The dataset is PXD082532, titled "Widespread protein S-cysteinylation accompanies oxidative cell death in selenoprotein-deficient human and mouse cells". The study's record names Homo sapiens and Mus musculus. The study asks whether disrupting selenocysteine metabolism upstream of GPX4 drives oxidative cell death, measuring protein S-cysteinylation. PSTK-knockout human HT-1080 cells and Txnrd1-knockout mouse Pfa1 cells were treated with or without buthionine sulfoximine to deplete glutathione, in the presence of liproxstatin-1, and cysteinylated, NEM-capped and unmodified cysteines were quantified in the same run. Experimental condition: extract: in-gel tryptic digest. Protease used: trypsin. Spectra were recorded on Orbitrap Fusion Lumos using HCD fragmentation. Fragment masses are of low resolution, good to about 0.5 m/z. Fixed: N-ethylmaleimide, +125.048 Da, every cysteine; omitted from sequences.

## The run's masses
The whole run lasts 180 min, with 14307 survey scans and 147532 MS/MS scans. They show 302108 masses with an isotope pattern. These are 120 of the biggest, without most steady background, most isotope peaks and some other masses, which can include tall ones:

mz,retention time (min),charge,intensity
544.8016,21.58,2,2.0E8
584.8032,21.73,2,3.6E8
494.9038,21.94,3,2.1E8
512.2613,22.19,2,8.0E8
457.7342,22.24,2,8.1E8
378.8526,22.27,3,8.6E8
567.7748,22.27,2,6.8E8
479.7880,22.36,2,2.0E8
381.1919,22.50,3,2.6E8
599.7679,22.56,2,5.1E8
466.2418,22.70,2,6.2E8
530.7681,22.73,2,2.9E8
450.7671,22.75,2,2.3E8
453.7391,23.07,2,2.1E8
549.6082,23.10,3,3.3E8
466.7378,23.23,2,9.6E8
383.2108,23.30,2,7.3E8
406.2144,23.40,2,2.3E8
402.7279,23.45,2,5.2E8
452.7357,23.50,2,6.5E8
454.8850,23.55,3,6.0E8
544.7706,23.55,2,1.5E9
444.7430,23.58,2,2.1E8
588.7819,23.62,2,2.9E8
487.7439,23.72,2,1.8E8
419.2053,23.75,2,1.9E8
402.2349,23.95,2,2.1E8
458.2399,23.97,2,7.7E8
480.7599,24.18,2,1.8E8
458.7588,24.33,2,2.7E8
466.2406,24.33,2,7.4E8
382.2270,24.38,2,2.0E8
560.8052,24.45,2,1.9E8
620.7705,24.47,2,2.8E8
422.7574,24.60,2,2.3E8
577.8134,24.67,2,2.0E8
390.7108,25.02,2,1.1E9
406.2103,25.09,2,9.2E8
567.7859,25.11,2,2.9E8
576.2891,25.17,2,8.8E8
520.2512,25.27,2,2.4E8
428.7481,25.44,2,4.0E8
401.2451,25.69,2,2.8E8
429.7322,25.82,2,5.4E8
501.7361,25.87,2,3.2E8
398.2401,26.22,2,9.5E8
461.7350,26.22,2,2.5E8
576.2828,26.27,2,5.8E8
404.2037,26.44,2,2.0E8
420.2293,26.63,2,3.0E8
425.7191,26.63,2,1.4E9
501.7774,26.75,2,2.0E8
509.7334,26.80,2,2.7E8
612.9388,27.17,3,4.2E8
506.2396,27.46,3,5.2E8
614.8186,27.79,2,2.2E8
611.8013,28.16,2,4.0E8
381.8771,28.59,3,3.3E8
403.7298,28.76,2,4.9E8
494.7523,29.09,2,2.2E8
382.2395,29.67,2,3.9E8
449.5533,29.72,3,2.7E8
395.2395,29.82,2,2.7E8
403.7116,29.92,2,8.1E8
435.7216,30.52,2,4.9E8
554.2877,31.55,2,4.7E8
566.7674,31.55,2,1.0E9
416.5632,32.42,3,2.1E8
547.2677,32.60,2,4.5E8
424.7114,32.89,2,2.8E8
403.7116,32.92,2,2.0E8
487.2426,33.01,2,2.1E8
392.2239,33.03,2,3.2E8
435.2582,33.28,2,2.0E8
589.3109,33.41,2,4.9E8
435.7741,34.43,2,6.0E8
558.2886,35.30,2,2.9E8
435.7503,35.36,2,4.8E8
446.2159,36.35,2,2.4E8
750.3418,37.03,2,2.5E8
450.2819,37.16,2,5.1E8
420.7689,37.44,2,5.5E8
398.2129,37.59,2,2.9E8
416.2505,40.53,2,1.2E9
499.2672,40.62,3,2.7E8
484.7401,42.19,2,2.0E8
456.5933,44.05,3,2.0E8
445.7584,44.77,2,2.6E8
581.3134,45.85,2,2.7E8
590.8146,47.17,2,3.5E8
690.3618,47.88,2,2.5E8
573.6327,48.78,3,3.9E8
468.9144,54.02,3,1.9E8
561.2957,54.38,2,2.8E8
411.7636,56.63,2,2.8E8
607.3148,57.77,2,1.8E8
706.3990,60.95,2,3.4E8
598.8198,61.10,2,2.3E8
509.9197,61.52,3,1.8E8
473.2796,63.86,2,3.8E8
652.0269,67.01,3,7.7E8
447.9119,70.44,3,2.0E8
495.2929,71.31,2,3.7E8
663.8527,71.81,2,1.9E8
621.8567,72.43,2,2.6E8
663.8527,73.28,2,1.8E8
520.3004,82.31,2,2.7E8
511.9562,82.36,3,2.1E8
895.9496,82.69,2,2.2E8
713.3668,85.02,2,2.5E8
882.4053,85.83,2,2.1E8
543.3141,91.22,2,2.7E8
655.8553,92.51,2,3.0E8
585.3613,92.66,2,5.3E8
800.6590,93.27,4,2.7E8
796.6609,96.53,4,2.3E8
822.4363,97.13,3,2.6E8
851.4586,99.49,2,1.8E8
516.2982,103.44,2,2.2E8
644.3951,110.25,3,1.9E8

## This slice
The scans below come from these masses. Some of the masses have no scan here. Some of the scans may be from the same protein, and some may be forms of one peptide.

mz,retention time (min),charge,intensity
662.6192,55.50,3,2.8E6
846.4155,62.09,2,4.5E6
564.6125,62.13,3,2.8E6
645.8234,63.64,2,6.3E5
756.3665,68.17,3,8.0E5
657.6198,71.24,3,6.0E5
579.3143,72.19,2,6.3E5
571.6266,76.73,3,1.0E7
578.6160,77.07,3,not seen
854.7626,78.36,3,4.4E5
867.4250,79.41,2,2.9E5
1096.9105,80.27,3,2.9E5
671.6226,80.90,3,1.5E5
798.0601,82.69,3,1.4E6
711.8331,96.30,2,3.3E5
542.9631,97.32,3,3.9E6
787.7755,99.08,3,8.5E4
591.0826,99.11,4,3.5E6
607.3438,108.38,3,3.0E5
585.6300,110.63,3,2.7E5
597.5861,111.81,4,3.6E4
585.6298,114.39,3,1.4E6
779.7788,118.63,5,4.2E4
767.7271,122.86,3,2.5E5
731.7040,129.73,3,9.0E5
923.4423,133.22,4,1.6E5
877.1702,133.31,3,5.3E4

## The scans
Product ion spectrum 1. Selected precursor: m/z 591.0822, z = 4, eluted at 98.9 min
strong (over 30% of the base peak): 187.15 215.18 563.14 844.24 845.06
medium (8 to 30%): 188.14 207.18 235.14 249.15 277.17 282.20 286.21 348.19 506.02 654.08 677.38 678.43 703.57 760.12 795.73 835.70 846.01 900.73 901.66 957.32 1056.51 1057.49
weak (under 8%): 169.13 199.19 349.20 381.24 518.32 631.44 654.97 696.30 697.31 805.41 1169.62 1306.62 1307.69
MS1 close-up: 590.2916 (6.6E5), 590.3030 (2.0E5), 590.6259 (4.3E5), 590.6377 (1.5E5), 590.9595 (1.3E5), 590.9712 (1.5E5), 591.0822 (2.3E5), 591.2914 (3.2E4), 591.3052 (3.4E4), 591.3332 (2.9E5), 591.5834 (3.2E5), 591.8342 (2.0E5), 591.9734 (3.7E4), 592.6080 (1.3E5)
Fragment assignments: 677.38 [y(5)], 805.41 [y(6)], 1056.51 [y(8)], 1169.62 [y(9)], 1306.62 [y(10)], 654.08 [y(10)²⁺], 703.57 [y(11)²⁺], 760.12 [y(12)²⁺], 795.73 [y(13)²⁺], 844.24 [y(14)²⁺], 563.14 [y(14)³⁺], 900.73 [y(15)²⁺], 957.32 [y(16)²⁺], 215.18 [b(2)], 286.21 [b(3)], 187.15 [a(2)], 678.43 [y(5) 13C], 1057.49 [y(8) 13C], 1307.69 [y(10) 13C]
First choice: TLAYLLPAIVHINHQPYLER, almost certain

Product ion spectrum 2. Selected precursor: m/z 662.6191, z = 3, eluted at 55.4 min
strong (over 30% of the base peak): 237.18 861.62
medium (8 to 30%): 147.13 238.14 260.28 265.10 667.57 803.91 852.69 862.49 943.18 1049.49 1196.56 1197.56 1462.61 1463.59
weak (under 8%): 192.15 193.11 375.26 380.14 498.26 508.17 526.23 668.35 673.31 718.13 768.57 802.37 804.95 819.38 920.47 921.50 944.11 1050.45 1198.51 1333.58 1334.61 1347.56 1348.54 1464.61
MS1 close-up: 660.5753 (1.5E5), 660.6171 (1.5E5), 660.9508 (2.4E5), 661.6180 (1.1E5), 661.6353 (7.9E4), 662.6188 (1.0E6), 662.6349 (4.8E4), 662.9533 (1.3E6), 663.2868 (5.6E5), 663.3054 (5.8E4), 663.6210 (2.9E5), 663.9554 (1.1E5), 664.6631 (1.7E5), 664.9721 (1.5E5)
Fragment assignments: 147.13 [y(1)], 260.28 [y(2)], 375.26 [y(3)], 819.38 [y(6)], 1049.49 [y(8)], 1196.56 [y(9)], 1333.58 [y(10)], 667.57 [y(10)²⁺], 768.57 [y(12)²⁺], 803.91 [y(13)²⁺], 861.62 [y(14)²⁺], 943.18 [y(15)²⁺], 265.10 [b(2)], 380.14 [b(3)], 802.37 [y(6)-NH3], 237.18 [a(2)], 852.69 [y(14)-H2O²⁺ or y(14)-NH3²⁺], 1050.45 [y(8) 13C], 1197.56 [y(9) 13C], 1334.61 [y(10) 13C]
First choice: TYDATTHFETTCDDIK, almost certain

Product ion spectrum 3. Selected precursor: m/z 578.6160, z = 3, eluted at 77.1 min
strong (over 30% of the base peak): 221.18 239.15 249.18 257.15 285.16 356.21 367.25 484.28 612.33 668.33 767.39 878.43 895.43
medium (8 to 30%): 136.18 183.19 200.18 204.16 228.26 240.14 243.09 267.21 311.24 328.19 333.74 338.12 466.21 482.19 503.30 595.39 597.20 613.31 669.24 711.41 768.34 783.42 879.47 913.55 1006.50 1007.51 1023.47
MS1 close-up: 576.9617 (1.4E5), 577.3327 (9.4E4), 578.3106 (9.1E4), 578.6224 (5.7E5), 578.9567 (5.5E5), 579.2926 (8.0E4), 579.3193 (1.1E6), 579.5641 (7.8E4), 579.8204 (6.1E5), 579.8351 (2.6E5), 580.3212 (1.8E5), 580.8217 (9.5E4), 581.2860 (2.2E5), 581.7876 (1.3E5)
Fragment assignments: 204.16 [y(2)], 367.25 [y(3)], 482.19 [y(4)], 597.20 [y(5)], 668.33 [y(6)], 767.39 [y(7)], 895.43 [y(8)], 1023.47 [y(9)], 285.16 [b(2)], 356.21 [b(3)], 612.33 [b(5)], 711.41 [b(6)], 1006.50 [y(9)-NH3], 503.30 [y(9)-H2O²⁺], 267.21 [b(2)-H2O], 338.12 [b(3)-H2O], 466.21 [b(4)-H2O], 595.39 [b(5)-NH3], 257.15 [a(2)], 328.19 [a(3)], 484.28 [b(4) or b(8)²⁺], 136.18 [imm Y], 613.31 [b(5) 13C], 669.24 [y(6) 13C], 768.34 [y(7) 13C], 1007.51 [y(9)-NH3 13C]
First choice: (ac)-ELAQQVQQVADDYGK, more likely than not

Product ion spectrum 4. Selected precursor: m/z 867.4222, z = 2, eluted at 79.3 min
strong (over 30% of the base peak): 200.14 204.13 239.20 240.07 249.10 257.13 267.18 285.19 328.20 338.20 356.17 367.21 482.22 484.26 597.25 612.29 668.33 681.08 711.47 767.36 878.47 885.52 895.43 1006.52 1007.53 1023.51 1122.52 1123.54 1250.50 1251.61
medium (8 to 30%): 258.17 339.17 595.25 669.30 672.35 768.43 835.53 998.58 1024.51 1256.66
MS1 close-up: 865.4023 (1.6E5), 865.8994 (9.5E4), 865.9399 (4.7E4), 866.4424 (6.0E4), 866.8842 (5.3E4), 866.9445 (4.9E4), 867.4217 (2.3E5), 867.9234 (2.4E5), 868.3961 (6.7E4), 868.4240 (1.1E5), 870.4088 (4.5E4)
Fragment assignments: 204.13 [y(2)], 367.21 [y(3)], 482.22 [y(4)], 597.25 [y(5)], 668.33 [y(6)], 767.36 [y(7)], 895.43 [y(8)], 1023.51 [y(9)], 1122.52 [y(10)], 1250.50 [y(11)], 285.19 [b(2)], 356.17 [b(3)], 484.26 [b(4)], 612.29 [b(5)], 711.47 [b(6)], 267.18 [b(2)-H2O], 338.20 [b(3)-H2O], 595.25 [b(5)-NH3], 257.13 [a(2)], 328.20 [a(3)], 669.30 [y(6) 13C], 1024.51 [y(9) 13C], 1123.54 [y(10) 13C]
First choice: (ac)-ELAQQVQQVADDYGK, about even

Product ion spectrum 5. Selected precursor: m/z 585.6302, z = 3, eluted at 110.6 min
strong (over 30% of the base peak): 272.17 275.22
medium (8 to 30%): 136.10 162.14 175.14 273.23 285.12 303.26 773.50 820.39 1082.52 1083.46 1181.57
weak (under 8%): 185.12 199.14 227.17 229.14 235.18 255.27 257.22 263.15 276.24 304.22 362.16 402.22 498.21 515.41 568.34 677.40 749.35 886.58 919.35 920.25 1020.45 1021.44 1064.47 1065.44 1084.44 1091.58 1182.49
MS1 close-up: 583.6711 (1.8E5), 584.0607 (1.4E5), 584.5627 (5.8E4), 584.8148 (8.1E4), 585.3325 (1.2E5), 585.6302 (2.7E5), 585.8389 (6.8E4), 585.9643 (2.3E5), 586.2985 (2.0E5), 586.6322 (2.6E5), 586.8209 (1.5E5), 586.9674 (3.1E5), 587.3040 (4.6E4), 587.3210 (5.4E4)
Fragment assignments: 175.14 [y(1)], 272.17 [y(2)], 515.41 [y(4)], 1020.45 [y(8)], 1091.58 [y(9)], 677.40 [y(11)²⁺], 303.26 [b(2)], 402.22 [b(3)], 285.12 [b(2)-H2O], 162.14 [a(1)], 275.22 [a(2)], 136.10 [imm Y], 1021.44 [y(8) 13C]
First choice: (ac)-FLVYVANFDEKDPR, highly likely

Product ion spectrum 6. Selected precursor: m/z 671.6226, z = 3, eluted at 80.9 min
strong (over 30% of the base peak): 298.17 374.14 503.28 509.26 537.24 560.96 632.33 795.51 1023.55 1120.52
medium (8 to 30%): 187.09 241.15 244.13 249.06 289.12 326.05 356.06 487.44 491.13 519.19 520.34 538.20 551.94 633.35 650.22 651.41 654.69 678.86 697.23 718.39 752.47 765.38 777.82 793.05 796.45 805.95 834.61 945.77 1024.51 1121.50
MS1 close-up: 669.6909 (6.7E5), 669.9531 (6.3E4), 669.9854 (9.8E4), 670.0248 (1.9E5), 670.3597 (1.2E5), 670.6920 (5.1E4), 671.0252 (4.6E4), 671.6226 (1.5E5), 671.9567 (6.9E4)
Fragment assignments: 289.12 [y(2)], 503.28 [y(4)], 632.33 [y(5)], 795.51 [y(6)], 1023.55 [y(7)], 1120.52 [y(8)], 560.96 [y(8)²⁺], 374.14 [b(3)], 537.24 [b(4)], 650.22 [b(5)], 765.38 [b(6)], 551.94 [y(8)-H2O²⁺], 241.15 [b(2)-H2O], 356.06 [b(3)-H2O], 519.19 [b(4)-H2O], 538.20 [b(4) 13C], 633.35 [y(5) 13C], 651.41 [b(5) 13C], 796.45 [y(6) 13C], 1024.51 [y(7) 13C], 1121.50 [y(8) 13C]
First choice: (ac)-TDDYLDQPCYETINR, highly likely

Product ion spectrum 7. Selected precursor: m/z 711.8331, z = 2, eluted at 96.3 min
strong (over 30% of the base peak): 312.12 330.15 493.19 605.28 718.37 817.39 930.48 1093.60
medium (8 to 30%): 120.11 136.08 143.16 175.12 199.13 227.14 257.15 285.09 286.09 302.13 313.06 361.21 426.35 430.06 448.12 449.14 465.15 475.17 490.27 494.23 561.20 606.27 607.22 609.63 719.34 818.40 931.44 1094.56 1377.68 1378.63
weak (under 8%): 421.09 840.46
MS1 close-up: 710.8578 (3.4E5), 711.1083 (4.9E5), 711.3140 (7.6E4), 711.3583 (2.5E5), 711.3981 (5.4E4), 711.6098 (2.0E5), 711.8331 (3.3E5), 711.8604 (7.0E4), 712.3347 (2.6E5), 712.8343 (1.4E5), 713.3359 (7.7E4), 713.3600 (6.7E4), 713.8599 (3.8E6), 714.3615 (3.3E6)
Fragment assignments: 175.12 [y(1)], 361.21 [y(3)], 490.27 [y(4)], 605.28 [y(5)], 718.37 [y(6)], 817.39 [y(7)], 930.48 [y(8)], 1093.60 [y(9)], 330.15 [b(2)], 493.19 [b(3)], 606.27 [b(4)], 312.12 [b(2)-H2O], 475.17 [b(3)-H2O], 302.13 [a(2)], 465.15 [a(3)], 136.08 [imm Y], 494.23 [b(3) 13C], 607.22 [b(4) 13C], 719.34 [y(6) 13C], 931.44 [y(8) 13C], 1094.56 [y(9) 13C]
First choice: CTYLVLDEADR, almost certain

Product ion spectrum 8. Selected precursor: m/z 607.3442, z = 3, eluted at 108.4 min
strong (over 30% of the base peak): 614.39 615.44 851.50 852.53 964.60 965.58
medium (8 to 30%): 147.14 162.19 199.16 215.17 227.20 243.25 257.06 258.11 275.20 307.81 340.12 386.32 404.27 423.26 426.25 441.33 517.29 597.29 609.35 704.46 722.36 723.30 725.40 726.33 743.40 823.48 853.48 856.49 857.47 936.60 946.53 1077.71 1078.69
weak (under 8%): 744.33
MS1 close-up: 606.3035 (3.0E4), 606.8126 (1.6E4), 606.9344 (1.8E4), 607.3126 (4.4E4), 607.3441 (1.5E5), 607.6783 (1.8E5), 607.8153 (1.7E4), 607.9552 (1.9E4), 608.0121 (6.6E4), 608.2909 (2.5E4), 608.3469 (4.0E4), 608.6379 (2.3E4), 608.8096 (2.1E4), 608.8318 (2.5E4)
Fragment assignments: 147.14 [y(1)], 275.20 [y(2)], 404.27 [y(3)], 517.29 [y(4)], 614.39 [y(5)], 307.81 [y(5)²⁺], 743.40 [y(6)], 856.49 [y(7)], 441.33 [b(3)], 609.35 [b(5)], 722.36 [b(6)], 851.50 [b(7)], 426.25 [b(7)²⁺], 964.60 [b(8)], 1077.71 [b(9)], 258.11 [y(2)-NH3], 386.32 [y(3)-H2O], 725.40 [y(6)-H2O], 423.26 [b(3)-H2O], 704.46 [b(6)-H2O], 946.53 [b(8)-H2O], 597.29 [y(5)-NH3 or y(10)-H2O²⁺], 615.44 [y(5) 13C], 726.33 [y(6)-H2O 13C], 744.33 [y(6) 13C], 852.53 [b(7) 13C], 965.58 [b(8) 13C]
First choice: (ac)-EIRPALELLEPIEQK, about even

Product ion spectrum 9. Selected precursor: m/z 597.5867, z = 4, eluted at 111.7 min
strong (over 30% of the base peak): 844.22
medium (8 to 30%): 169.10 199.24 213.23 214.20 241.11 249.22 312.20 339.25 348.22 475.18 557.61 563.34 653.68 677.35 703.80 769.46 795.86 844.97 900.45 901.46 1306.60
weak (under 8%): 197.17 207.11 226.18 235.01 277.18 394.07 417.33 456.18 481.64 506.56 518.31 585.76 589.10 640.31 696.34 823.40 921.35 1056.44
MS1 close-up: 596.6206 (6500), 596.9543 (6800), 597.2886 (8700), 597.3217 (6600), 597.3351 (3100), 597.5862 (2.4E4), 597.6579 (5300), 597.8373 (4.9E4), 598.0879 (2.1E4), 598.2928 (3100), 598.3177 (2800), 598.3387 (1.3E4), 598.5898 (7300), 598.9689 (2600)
Relative to scan 1, this peptide measures about 26.02 Da heavier. Shared peaks include that scan's y(5), y(8), y(10), y(10)²⁺, y(11)²⁺, y(13)²⁺, y(14)²⁺ and y(15)²⁺. Moved by the same mass: that scan's b(2) to 241.11, b(3) to 312.20.
Fragment assignments: 417.33 [y(3)], 677.35 [y(5)], 339.25 [y(5)²⁺], 1056.44 [y(8)], 585.76 [y(9)²⁺], 1306.60 [y(10)], 653.68 [y(10)²⁺], 703.80 [y(11)²⁺], 795.86 [y(13)²⁺], 844.22 [y(14)²⁺], 900.45 [y(15)²⁺], 241.11 [b(2)], 312.20 [b(3)], 475.18 [b(4)], 213.23 [a(2)], 563.34 [y(4)-NH3 or y(14)³⁺]
First choice: (+26)-TLAYLLPAIVHINHQPYLER, highly likely

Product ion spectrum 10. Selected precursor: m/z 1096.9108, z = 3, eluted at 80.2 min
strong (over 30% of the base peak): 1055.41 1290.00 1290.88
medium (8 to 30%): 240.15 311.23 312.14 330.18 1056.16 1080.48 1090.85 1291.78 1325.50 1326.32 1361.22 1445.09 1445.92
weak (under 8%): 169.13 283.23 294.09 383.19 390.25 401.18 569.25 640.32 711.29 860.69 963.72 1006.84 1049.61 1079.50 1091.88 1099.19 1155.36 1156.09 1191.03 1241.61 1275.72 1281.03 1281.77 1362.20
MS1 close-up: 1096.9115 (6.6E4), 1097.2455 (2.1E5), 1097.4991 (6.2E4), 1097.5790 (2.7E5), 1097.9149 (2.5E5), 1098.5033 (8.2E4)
Fragment assignments: 1049.61 [y(10)], 1275.72 [y(12)], 1006.84 [y(19)²⁺], 1055.41 [y(20)²⁺], 1090.85 [y(21)²⁺], 1155.36 [y(22)²⁺], 1191.03 [y(23)²⁺], 1241.61 [y(24)²⁺], 1290.00 [y(25)²⁺], 1361.22 [y(27)²⁺], 1445.09 [y(29)²⁺], 963.72 [y(29)³⁺], 330.18 [b(3)], 401.18 [b(4)], 569.25 [b(6)], 711.29 [b(8)], 383.19 [b(4)-H2O], 1325.50 [y(26)²⁺ or b(27)²⁺]
First choice: (ac)-ESAAPAAAPTAEAPPPSVVTRPEPQALPSPAIR, less likely

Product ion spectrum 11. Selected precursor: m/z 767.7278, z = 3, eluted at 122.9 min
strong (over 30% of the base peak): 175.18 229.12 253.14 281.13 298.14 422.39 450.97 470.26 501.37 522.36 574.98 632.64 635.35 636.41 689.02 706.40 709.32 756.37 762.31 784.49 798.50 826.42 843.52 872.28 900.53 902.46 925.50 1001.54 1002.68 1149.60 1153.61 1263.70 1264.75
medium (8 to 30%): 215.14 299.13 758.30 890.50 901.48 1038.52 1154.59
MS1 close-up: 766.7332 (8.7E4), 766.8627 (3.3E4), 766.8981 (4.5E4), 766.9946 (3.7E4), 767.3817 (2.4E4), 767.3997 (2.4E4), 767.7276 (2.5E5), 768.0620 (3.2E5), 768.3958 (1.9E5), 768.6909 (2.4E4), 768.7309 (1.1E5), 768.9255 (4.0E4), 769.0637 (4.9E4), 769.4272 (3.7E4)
Fragment assignments: nothing assigned
First choice: no confident match

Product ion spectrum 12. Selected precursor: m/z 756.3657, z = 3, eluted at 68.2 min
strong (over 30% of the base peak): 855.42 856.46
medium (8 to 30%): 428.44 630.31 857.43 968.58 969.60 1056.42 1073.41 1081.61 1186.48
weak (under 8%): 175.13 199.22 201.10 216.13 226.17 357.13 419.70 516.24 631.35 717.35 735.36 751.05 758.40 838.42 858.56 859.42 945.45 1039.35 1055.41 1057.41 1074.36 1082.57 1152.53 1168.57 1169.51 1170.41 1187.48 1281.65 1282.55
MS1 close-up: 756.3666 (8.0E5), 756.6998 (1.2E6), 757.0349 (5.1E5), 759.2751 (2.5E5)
Fragment assignments: 175.13 [y(1)], 630.31 [y(5)], 758.40 [y(6)], 855.42 [y(7)], 428.44 [y(7)²⁺], 968.58 [y(8)], 1081.61 [y(9)], 216.13 [b(2)], 717.35 [b(7)], 945.45 [b(8)], 1073.41 [b(9)], 1186.48 [b(10)], 838.42 [y(7)-NH3], 1055.41 [b(9)-H2O], 1056.42 [b(9)-NH3], 1168.57 [b(10)-H2O], 1169.51 [b(10)-NH3], 1281.65 [b(11)-H2O], 1282.55 [b(11)-NH3], 631.35 [y(5) 13C], 856.46 [y(7) 13C], 1057.41 [b(9)-NH3 13C], 1074.36 [b(9) 13C], 1082.57 [y(9) 13C], 1170.41 [b(10)-NH3 13C], 1187.48 [b(10) 13C]
First choice: NTNDANSCQIIIPQNQVNR, almost certain

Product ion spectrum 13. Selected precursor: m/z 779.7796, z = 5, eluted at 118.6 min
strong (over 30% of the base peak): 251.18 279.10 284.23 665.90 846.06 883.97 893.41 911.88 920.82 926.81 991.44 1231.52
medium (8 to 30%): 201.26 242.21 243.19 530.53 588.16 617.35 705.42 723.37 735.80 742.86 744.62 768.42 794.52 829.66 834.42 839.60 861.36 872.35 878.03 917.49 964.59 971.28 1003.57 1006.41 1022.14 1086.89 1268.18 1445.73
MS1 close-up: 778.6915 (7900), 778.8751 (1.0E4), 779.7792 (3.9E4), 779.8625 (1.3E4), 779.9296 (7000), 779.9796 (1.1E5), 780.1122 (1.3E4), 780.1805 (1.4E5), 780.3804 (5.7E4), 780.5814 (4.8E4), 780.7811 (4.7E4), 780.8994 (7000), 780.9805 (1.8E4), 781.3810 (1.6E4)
Fragment assignments: 284.23 [y(2)], 872.35 [y(7)], 1003.57 [y(8)], 1231.52 [y(9)], 665.90 [y(10)²⁺], 723.37 [y(11)²⁺], 829.66 [y(13)²⁺], 893.41 [y(14)²⁺], 1006.41 [y(16)²⁺], 1268.18 [y(21)²⁺], 846.06 [y(21)³⁺], 926.81 [y(23)³⁺], 279.10 [b(2)], 834.42 [b(7)], 251.18 [a(2)], 1445.73 [y(11) or y(24)²⁺]
First choice: DYTQINVGNLELSANHNILQIVDVCMESEKDHK, highly likely

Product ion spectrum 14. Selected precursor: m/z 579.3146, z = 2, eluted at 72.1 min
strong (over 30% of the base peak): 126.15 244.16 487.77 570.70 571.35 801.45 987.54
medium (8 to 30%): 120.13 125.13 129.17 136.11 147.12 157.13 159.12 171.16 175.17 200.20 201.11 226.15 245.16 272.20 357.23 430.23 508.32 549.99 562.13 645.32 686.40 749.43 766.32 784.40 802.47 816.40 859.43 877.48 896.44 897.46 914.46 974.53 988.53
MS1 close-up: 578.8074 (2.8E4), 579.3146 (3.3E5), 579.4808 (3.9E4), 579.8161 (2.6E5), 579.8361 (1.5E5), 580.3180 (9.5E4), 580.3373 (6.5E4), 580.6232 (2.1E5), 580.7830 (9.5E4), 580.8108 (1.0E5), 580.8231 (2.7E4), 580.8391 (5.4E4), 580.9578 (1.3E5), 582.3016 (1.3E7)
Fragment assignments: 147.12 [y(1)], 244.16 [y(2)], 686.40 [y(6)], 801.45 [y(7)], 987.54 [y(8)], 171.16 [b(1)], 914.46 [b(7)], 129.17 [y(1)-H2O], 226.15 [y(2)-H2O], 896.44 [b(7)-H2O], 897.46 [b(7)-NH3], 357.23 [b(2) or y(3)], 784.40 [b(6)-NH3 or y(7)-NH3], 570.70 [precursor-H2O²⁺], 159.12 [imm W], 802.47 [y(7) 13C], 988.53 [y(8) 13C]
First choice: (ac)-KWDLSELPK, highly likely

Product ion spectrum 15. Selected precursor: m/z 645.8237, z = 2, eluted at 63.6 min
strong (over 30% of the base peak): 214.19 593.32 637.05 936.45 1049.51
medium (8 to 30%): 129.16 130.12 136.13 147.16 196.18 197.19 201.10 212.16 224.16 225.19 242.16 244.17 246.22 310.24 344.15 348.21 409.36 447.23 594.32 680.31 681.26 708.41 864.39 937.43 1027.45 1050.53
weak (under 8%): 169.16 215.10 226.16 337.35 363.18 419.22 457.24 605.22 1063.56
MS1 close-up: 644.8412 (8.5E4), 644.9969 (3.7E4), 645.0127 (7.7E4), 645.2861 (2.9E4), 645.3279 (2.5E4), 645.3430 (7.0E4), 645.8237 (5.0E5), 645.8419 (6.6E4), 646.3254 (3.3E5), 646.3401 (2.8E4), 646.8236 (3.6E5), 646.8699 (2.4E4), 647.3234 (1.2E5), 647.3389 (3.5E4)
Fragment assignments: 147.16 [y(1)], 246.22 [y(2)], 409.36 [y(3)], 593.32 [y(5)], 708.41 [y(6)], 936.45 [y(7)], 1049.51 [y(8)], 242.16 [b(2)], 129.16 [y(1)-H2O], 224.16 [b(2)-H2O], 337.35 [b(3)-H2O], 680.31 [b(5)-H2O], 864.39 [b(7)-H2O], 1027.45 [b(8)-H2O], 214.19 [a(2)], 637.05 [precursor-H2O²⁺], 136.13 [imm Y], 594.32 [y(5) 13C], 681.26 [b(5)-H2O 13C], 937.43 [y(7) 13C], 1050.53 [y(8) 13C]
First choice: QLICDPSYVK, almost certain

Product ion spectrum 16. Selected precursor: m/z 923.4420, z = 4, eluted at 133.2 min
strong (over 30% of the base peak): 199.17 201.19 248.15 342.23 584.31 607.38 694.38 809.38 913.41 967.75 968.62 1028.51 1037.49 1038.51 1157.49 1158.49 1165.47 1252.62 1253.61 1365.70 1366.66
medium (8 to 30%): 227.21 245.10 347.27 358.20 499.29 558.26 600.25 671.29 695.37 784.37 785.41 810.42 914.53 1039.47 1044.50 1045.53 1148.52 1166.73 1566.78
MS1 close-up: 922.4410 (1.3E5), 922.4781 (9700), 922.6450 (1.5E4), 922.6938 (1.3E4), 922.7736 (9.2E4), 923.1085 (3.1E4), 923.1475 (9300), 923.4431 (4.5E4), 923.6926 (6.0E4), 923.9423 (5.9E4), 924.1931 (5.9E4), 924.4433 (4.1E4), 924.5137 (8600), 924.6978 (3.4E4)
Fragment assignments: 248.15 [y(2)], 347.27 [y(3)], 607.38 [y(5)], 694.38 [y(6)], 809.38 [y(7)], 1037.49 [y(8)], 1165.47 [y(9)], 1252.62 [y(10)], 1365.70 [y(11)], 227.21 [b(2)], 342.23 [b(3)], 584.31 [b(5)], 784.37 [b(7)], 913.41 [b(8)], 1028.51 [b(9)], 1157.49 [b(10)], 1148.52 [y(9)-NH3], 199.17 [a(2)], 914.53 [b(8) 13C], 1038.51 [y(8) 13C], 1158.49 [b(10) 13C], 1253.61 [y(10) 13C], 1366.66 [y(11) 13C]
First choice: IIDLEEAEDEIEDIQQEITVLSQCDSPYVTK, almost certain

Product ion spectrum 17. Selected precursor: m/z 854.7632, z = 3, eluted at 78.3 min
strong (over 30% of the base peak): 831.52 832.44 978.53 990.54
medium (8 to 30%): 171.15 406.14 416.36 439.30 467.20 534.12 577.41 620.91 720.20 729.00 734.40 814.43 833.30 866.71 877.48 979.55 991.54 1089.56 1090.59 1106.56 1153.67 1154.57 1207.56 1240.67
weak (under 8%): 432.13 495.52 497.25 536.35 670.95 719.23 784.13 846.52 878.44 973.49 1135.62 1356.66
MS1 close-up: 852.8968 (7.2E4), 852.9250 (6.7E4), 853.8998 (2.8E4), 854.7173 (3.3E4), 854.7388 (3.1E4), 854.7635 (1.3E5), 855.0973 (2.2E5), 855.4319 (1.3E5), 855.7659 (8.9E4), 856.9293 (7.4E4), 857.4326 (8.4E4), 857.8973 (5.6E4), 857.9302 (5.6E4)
Fragment assignments: 406.14 [y(4)], 734.40 [y(7)], 831.52 [y(8)], 416.36 [y(8)²⁺], 978.53 [y(9)], 1106.56 [y(10)], 1207.56 [y(11)], 171.15 [b(1)], 497.25 [b(4)], 877.48 [b(8)], 439.30 [b(8)²⁺], 990.54 [b(9)], 1153.67 [b(10)], 577.41 [b(10)²⁺], 1240.67 [b(11)], 620.91 [b(11)²⁺], 729.00 [b(13)²⁺], 866.71 [b(15)²⁺], 814.43 [y(8)-NH3], 1089.56 [y(10)-NH3], 536.35 [b(5)-H2O], 973.49 [b(9)-NH3], 1135.62 [b(10)-H2O], 784.13 [b(14)-H2O²⁺], 720.20 [b(13)-H2O²⁺ or b(13)-NH3²⁺], 832.44 [y(8) 13C], 878.44 [b(8) 13C], 979.55 [y(9) 13C], 991.54 [b(9) 13C], 1154.57 [b(10) 13C]
First choice: (ac)-KTPQGPPEIYSDTQFPSLQSTAK, highly likely

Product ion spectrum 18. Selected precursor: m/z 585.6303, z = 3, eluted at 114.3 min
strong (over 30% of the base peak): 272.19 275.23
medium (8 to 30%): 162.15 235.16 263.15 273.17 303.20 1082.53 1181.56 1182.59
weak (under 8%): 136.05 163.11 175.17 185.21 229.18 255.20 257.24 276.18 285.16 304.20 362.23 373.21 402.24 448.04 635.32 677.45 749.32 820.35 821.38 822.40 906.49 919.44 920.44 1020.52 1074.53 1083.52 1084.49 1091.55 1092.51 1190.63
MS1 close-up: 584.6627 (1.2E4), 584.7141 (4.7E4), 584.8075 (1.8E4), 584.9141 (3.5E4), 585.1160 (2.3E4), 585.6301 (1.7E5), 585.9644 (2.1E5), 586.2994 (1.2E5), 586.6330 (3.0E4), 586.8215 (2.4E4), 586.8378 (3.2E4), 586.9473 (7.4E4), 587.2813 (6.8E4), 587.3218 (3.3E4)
The same precursor as scan 5, but 4 min later. Recurring here: scan 5's b(2), b(3), y(1), y(2), y(8), y(9) and y(11)²⁺.
Fragment assignments: 175.17 [y(1)], 272.19 [y(2)], 906.49 [y(7)], 1020.52 [y(8)], 1091.55 [y(9)], 1190.63 [y(10)], 677.45 [y(11)²⁺], 303.20 [b(2)], 402.24 [b(3)], 255.20 [y(2)-NH3], 1074.53 [y(9)-NH3], 285.16 [b(2)-H2O], 162.15 [a(1)], 275.23 [a(2)], 136.05 [imm Y], 1092.51 [y(9) 13C]
First choice: (ac)-FLVYVANFDEKDPR, highly likely

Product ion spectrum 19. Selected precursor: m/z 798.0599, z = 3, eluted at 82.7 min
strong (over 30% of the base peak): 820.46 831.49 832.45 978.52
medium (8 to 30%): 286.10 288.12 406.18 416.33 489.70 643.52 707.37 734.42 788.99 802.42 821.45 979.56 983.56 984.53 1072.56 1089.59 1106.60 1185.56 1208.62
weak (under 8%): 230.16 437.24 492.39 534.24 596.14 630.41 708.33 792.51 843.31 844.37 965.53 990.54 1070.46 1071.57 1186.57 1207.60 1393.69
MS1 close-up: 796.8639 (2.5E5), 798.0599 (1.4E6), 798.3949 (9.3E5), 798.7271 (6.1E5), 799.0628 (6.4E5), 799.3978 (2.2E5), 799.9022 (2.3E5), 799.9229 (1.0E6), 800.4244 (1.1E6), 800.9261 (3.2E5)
Against scan 17, this peptide measures about 170.11 Da lighter. Recurring here: that scan's y(4), y(7), y(8), y(8)²⁺, y(9), y(10) and y(11). Moved by the same mass, divided by the ion's charge: that scan's b(8) to 707.37 (b(7) here), b(9) to 820.46 (b(8) here), b(10) to 983.56 (b(9) here), b(10)²⁺ to 492.39 (b(9)²⁺ here), b(11) to 1070.46 (b(10) here).
Fragment assignments: 406.18 [y(4)], 534.24 [y(5)], 734.42 [y(7)], 831.49 [y(8)], 416.33 [y(8)²⁺], 978.52 [y(9)], 489.70 [y(9)²⁺], 1106.60 [y(10)], 1207.60 [y(11)], 843.31 [y(15)²⁺], 707.37 [b(7)], 820.46 [b(8)], 983.56 [b(9)], 492.39 [b(9)²⁺], 1070.46 [b(10)], 1185.56 [b(11)], 630.41 [y(6)-NH3], 1089.59 [y(10)-NH3], 802.42 [b(8)-H2O], 965.53 [b(9)-H2O], 708.33 [b(7) 13C], 821.45 [b(8) 13C], 832.45 [y(8) 13C], 979.56 [y(9) 13C], 1186.57 [b(11) 13C]
First choice: TPQGPPEIYSDTQFPSLQSTAK, almost certain

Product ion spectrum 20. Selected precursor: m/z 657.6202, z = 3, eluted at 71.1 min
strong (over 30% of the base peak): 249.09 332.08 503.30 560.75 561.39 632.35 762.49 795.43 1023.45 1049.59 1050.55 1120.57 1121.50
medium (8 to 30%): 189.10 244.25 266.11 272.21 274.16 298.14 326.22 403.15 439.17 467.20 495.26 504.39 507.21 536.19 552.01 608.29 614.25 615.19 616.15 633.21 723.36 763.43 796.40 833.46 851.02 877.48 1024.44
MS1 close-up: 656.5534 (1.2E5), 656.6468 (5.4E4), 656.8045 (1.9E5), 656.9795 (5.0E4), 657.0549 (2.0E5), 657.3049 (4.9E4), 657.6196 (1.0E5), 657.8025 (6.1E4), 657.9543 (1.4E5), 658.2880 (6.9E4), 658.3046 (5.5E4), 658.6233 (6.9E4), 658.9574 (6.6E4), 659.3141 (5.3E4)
Compared with scan 6, this peptide measures about 42.01 Da lighter. The peaks in common include scan 6's y(4), y(5), y(6), y(7), y(8) and y(8)²⁺. Moved by the same mass: scan 6's b(3) to 332.08, b(4) to 495.26, b(5) to 608.29, b(6) to 723.36.
Fragment assignments: 503.30 [y(4)], 632.35 [y(5)], 795.43 [y(6)], 1023.45 [y(7)], 1120.57 [y(8)], 560.75 [y(8)²⁺], 332.08 [b(3)], 495.26 [b(4)], 608.29 [b(5)], 723.36 [b(6)], 272.21 [y(2)-NH3], 614.25 [y(5)-H2O], 552.01 [y(8)-H2O²⁺], 189.10 [a(2)], 467.20 [a(4)], 504.39 [y(4) 13C], 796.40 [y(6) 13C], 1024.44 [y(7) 13C], 1121.50 [y(8) 13C]
First choice: TDDYLDQPCYETINR, almost certain

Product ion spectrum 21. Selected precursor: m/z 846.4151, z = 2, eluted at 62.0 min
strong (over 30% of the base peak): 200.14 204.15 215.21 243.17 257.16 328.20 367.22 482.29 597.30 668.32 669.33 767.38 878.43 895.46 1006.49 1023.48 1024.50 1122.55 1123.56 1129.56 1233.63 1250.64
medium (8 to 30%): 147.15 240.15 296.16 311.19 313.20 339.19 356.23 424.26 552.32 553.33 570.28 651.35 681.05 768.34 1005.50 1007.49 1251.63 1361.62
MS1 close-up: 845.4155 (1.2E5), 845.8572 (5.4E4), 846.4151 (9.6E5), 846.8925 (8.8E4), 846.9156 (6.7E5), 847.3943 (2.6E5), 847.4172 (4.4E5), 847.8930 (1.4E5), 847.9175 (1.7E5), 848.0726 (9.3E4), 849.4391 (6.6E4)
Fragment assignments: 147.15 [y(1)], 204.15 [y(2)], 367.22 [y(3)], 482.29 [y(4)], 597.30 [y(5)], 668.32 [y(6)], 767.38 [y(7)], 895.46 [y(8)], 1023.48 [y(9)], 1122.55 [y(10)], 1250.64 [y(11)], 243.17 [b(2)], 570.28 [b(5)], 878.43 [y(8)-NH3], 1005.50 [y(9)-H2O], 1233.63 [y(11)-NH3], 1361.62 [y(12)-NH3], 681.05 [y(12)-H2O²⁺], 296.16 [b(3)-H2O], 424.26 [b(4)-H2O], 552.32 [b(5)-H2O], 651.35 [b(6)-H2O], 215.21 [a(2)], 1006.49 [y(9)-NH3 or b(9)-H2O], 768.34 [y(7) 13C], 1123.56 [y(10) 13C], 1251.63 [y(11) 13C]
First choice: ELAQQVQQVADDYGK, almost certain

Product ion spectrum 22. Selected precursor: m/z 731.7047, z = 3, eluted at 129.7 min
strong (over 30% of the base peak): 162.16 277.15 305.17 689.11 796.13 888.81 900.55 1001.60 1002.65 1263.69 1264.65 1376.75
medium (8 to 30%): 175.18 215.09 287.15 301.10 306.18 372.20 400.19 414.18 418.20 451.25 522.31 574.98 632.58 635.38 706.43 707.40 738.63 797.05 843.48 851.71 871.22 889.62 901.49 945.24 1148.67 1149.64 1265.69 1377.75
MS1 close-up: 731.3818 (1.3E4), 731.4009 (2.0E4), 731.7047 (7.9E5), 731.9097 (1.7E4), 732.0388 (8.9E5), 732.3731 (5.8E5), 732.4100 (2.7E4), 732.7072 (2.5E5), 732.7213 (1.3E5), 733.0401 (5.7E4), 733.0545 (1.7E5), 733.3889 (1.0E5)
Fragment assignments: 175.18 [y(1)], 451.25 [y(3)], 522.31 [y(4)], 635.38 [y(5)], 706.43 [y(6)], 843.48 [y(7)], 900.55 [y(8)], 1001.60 [y(9)], 1148.67 [y(10)], 574.98 [y(10)²⁺], 1263.69 [y(11)], 632.58 [y(11)²⁺], 1376.75 [y(12)], 689.11 [y(12)²⁺], 738.63 [y(13)²⁺], 796.13 [y(14)²⁺], 888.81 [y(16)²⁺], 945.24 [y(17)²⁺], 305.17 [b(2)], 418.20 [b(3)], 287.15 [b(2)-H2O], 400.19 [b(3)-H2O], 162.16 [a(1)], 277.15 [a(2)], 707.40 [y(6) 13C], 901.49 [y(8) 13C], 1149.64 [y(10) 13C], 1264.65 [y(11) 13C], 1377.75 [y(12) 13C]
First choice: (ac)-FDLGQDVIDFTGHALALYR, more likely than not

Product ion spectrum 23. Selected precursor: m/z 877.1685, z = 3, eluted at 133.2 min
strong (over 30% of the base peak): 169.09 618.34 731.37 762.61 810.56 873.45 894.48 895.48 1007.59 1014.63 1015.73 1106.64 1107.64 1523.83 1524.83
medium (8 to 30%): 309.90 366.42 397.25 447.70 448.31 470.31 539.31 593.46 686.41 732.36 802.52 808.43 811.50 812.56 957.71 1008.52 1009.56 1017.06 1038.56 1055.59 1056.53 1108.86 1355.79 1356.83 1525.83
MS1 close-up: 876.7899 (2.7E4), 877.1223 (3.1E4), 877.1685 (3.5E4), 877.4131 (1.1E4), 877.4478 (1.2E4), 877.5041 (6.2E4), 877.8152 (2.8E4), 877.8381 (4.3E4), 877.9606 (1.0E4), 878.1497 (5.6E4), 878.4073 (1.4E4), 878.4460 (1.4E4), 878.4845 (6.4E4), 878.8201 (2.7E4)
Fragment assignments: 810.56 [y(8)], 957.71 [y(9)], 1014.63 [y(10)], 1355.79 [y(12)], 1523.83 [y(14)], 762.61 [y(14)²⁺], 169.09 [b(3)²⁺], 618.34 [b(6)], 309.90 [b(6)²⁺], 731.37 [b(7)], 366.42 [b(7)²⁺], 894.48 [b(8)], 447.70 [b(8)²⁺], 1007.59 [b(9)], 1106.64 [b(10)], 808.43 [b(14)²⁺], 593.46 [b(11)-H2O²⁺], 732.36 [b(7) 13C], 811.50 [y(8) 13C], 895.48 [b(8) 13C], 1015.73 [y(10) 13C], 1107.64 [b(10) 13C], 1524.83 [y(14) 13C]
First choice: HAQPALLYLVPACIGFPVLVALAK, highly likely

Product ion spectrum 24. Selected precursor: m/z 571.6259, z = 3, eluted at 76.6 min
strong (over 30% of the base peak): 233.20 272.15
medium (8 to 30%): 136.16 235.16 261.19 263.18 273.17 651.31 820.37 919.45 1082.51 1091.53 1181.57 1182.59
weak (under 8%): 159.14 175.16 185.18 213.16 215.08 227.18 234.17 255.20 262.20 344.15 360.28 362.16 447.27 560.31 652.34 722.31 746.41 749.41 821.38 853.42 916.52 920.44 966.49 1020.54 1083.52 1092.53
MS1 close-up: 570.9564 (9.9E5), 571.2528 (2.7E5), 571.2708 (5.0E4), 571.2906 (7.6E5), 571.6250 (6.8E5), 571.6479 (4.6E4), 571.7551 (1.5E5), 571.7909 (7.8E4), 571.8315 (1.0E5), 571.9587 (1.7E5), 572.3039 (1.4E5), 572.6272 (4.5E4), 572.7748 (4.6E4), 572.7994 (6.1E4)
Relative to scan 5, this peptide measures about 42.01 Da lighter. Shared peaks include that scan's y(1), y(2), y(8) and y(9). Shifted by that mass: that scan's b(2) to 261.19, b(3) to 360.28.
Fragment assignments: 175.16 [y(1)], 272.15 [y(2)], 1020.54 [y(8)], 1091.53 [y(9)], 261.19 [b(2)], 360.28 [b(3)], 255.20 [y(2)-NH3], 1181.57 [b(10)-NH3], 233.20 [a(2)], 136.16 [imm Y], 1092.53 [y(9) 13C], 1182.59 [b(10)-NH3 13C]
First choice: FLVYVANFDEKDPR, highly likely

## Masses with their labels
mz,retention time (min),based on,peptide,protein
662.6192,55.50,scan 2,TYDATTHFETTCDDIK,GDI2
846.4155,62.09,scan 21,ELAQQVQQVADDYGK,DDX17
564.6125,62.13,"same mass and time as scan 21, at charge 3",ELAQQVQQVADDYGK,DDX17
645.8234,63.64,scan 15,QLICDPSYVK,GDI2
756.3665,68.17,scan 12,NTNDANSCQIIIPQNQVNR,GDI2 (or a close relative)
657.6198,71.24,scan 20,TDDYLDQPCYETINR,GDI2
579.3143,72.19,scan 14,(ac)-KWDLSELPK,DDX17
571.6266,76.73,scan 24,FLVYVANFDEKDPR,GDI2
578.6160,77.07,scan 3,(ac)-ELAQQVQQVADDYGK (uncertain),"DDX17, if the peptide is right"
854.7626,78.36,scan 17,(ac)-KTPQGPPEIYSDTQFPSLQSTAK,CDV3
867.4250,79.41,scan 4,(ac)-ELAQQVQQVADDYGK (only a guess),"DDX17, if the peptide is right"
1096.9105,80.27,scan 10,(ac)-ESAAPAAAPTAEAPPPSVVTRPEPQALPSPAIR (only a guess),"DDX17, if the peptide is right"
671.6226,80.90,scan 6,(ac)-TDDYLDQPCYETINR,GDI2
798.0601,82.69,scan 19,TPQGPPEIYSDTQFPSLQSTAK,CDV3
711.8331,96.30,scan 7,CTYLVLDEADR,DDX17
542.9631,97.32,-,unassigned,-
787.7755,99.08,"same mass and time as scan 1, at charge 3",TLAYLLPAIVHINHQPYLER,DDX17
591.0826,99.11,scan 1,TLAYLLPAIVHINHQPYLER,DDX17
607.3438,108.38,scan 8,(ac)-EIRPALELLEPIEQK (uncertain),"GDI2, if the peptide is right"
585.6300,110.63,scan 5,(ac)-FLVYVANFDEKDPR,GDI2
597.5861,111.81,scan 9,(+26)-TLAYLLPAIVHINHQPYLER,DDX17
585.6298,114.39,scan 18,(ac)-FLVYVANFDEKDPR,GDI2
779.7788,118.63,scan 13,DYTQINVGNLELSANHNILQIVDVCMESEKDHK,DDX17
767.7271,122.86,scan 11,unassigned,-
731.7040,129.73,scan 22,(ac)-FDLGQDVIDFTGHALALYR (uncertain),"GDI2 (or a close relative), if the peptide is right"
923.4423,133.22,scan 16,IIDLEEAEDEIEDIQQEITVLSQCDSPYVTK,STK24
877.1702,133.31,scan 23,HAQPALLYLVPACIGFPVLVALAK,HM13

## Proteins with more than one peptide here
- Scans 1, 7, 9, 13, 14 and 21: 5 peptides of Probable ATP-dependent RNA helicase DDX17 (DDX17, Q92841, Homo sapiens). These scans cover residues 121-129, 222-241, 255-269, 319-329 and 373-405 of its 729 residues. Scans 3, 4 and 10 may belong here too.
- Scans 2, 5, 6, 12, 15, 18, 20 and 24: 5 peptides of Rab GDP dissociation inhibitor beta (GDI2, P50395, Homo sapiens). These scans cover residues 143-156, 194-208, 279-288, 310-328 and 403-418 of its 445 residues. 1 of the peptides could also come from a close relative. Scans 8 and 22 may belong here too.
- Scans 17 and 19: 2 peptides of Protein CDV3 homolog (CDV3, Q9UKY7, Homo sapiens). These scans cover residues 181-203 of its 258 residues.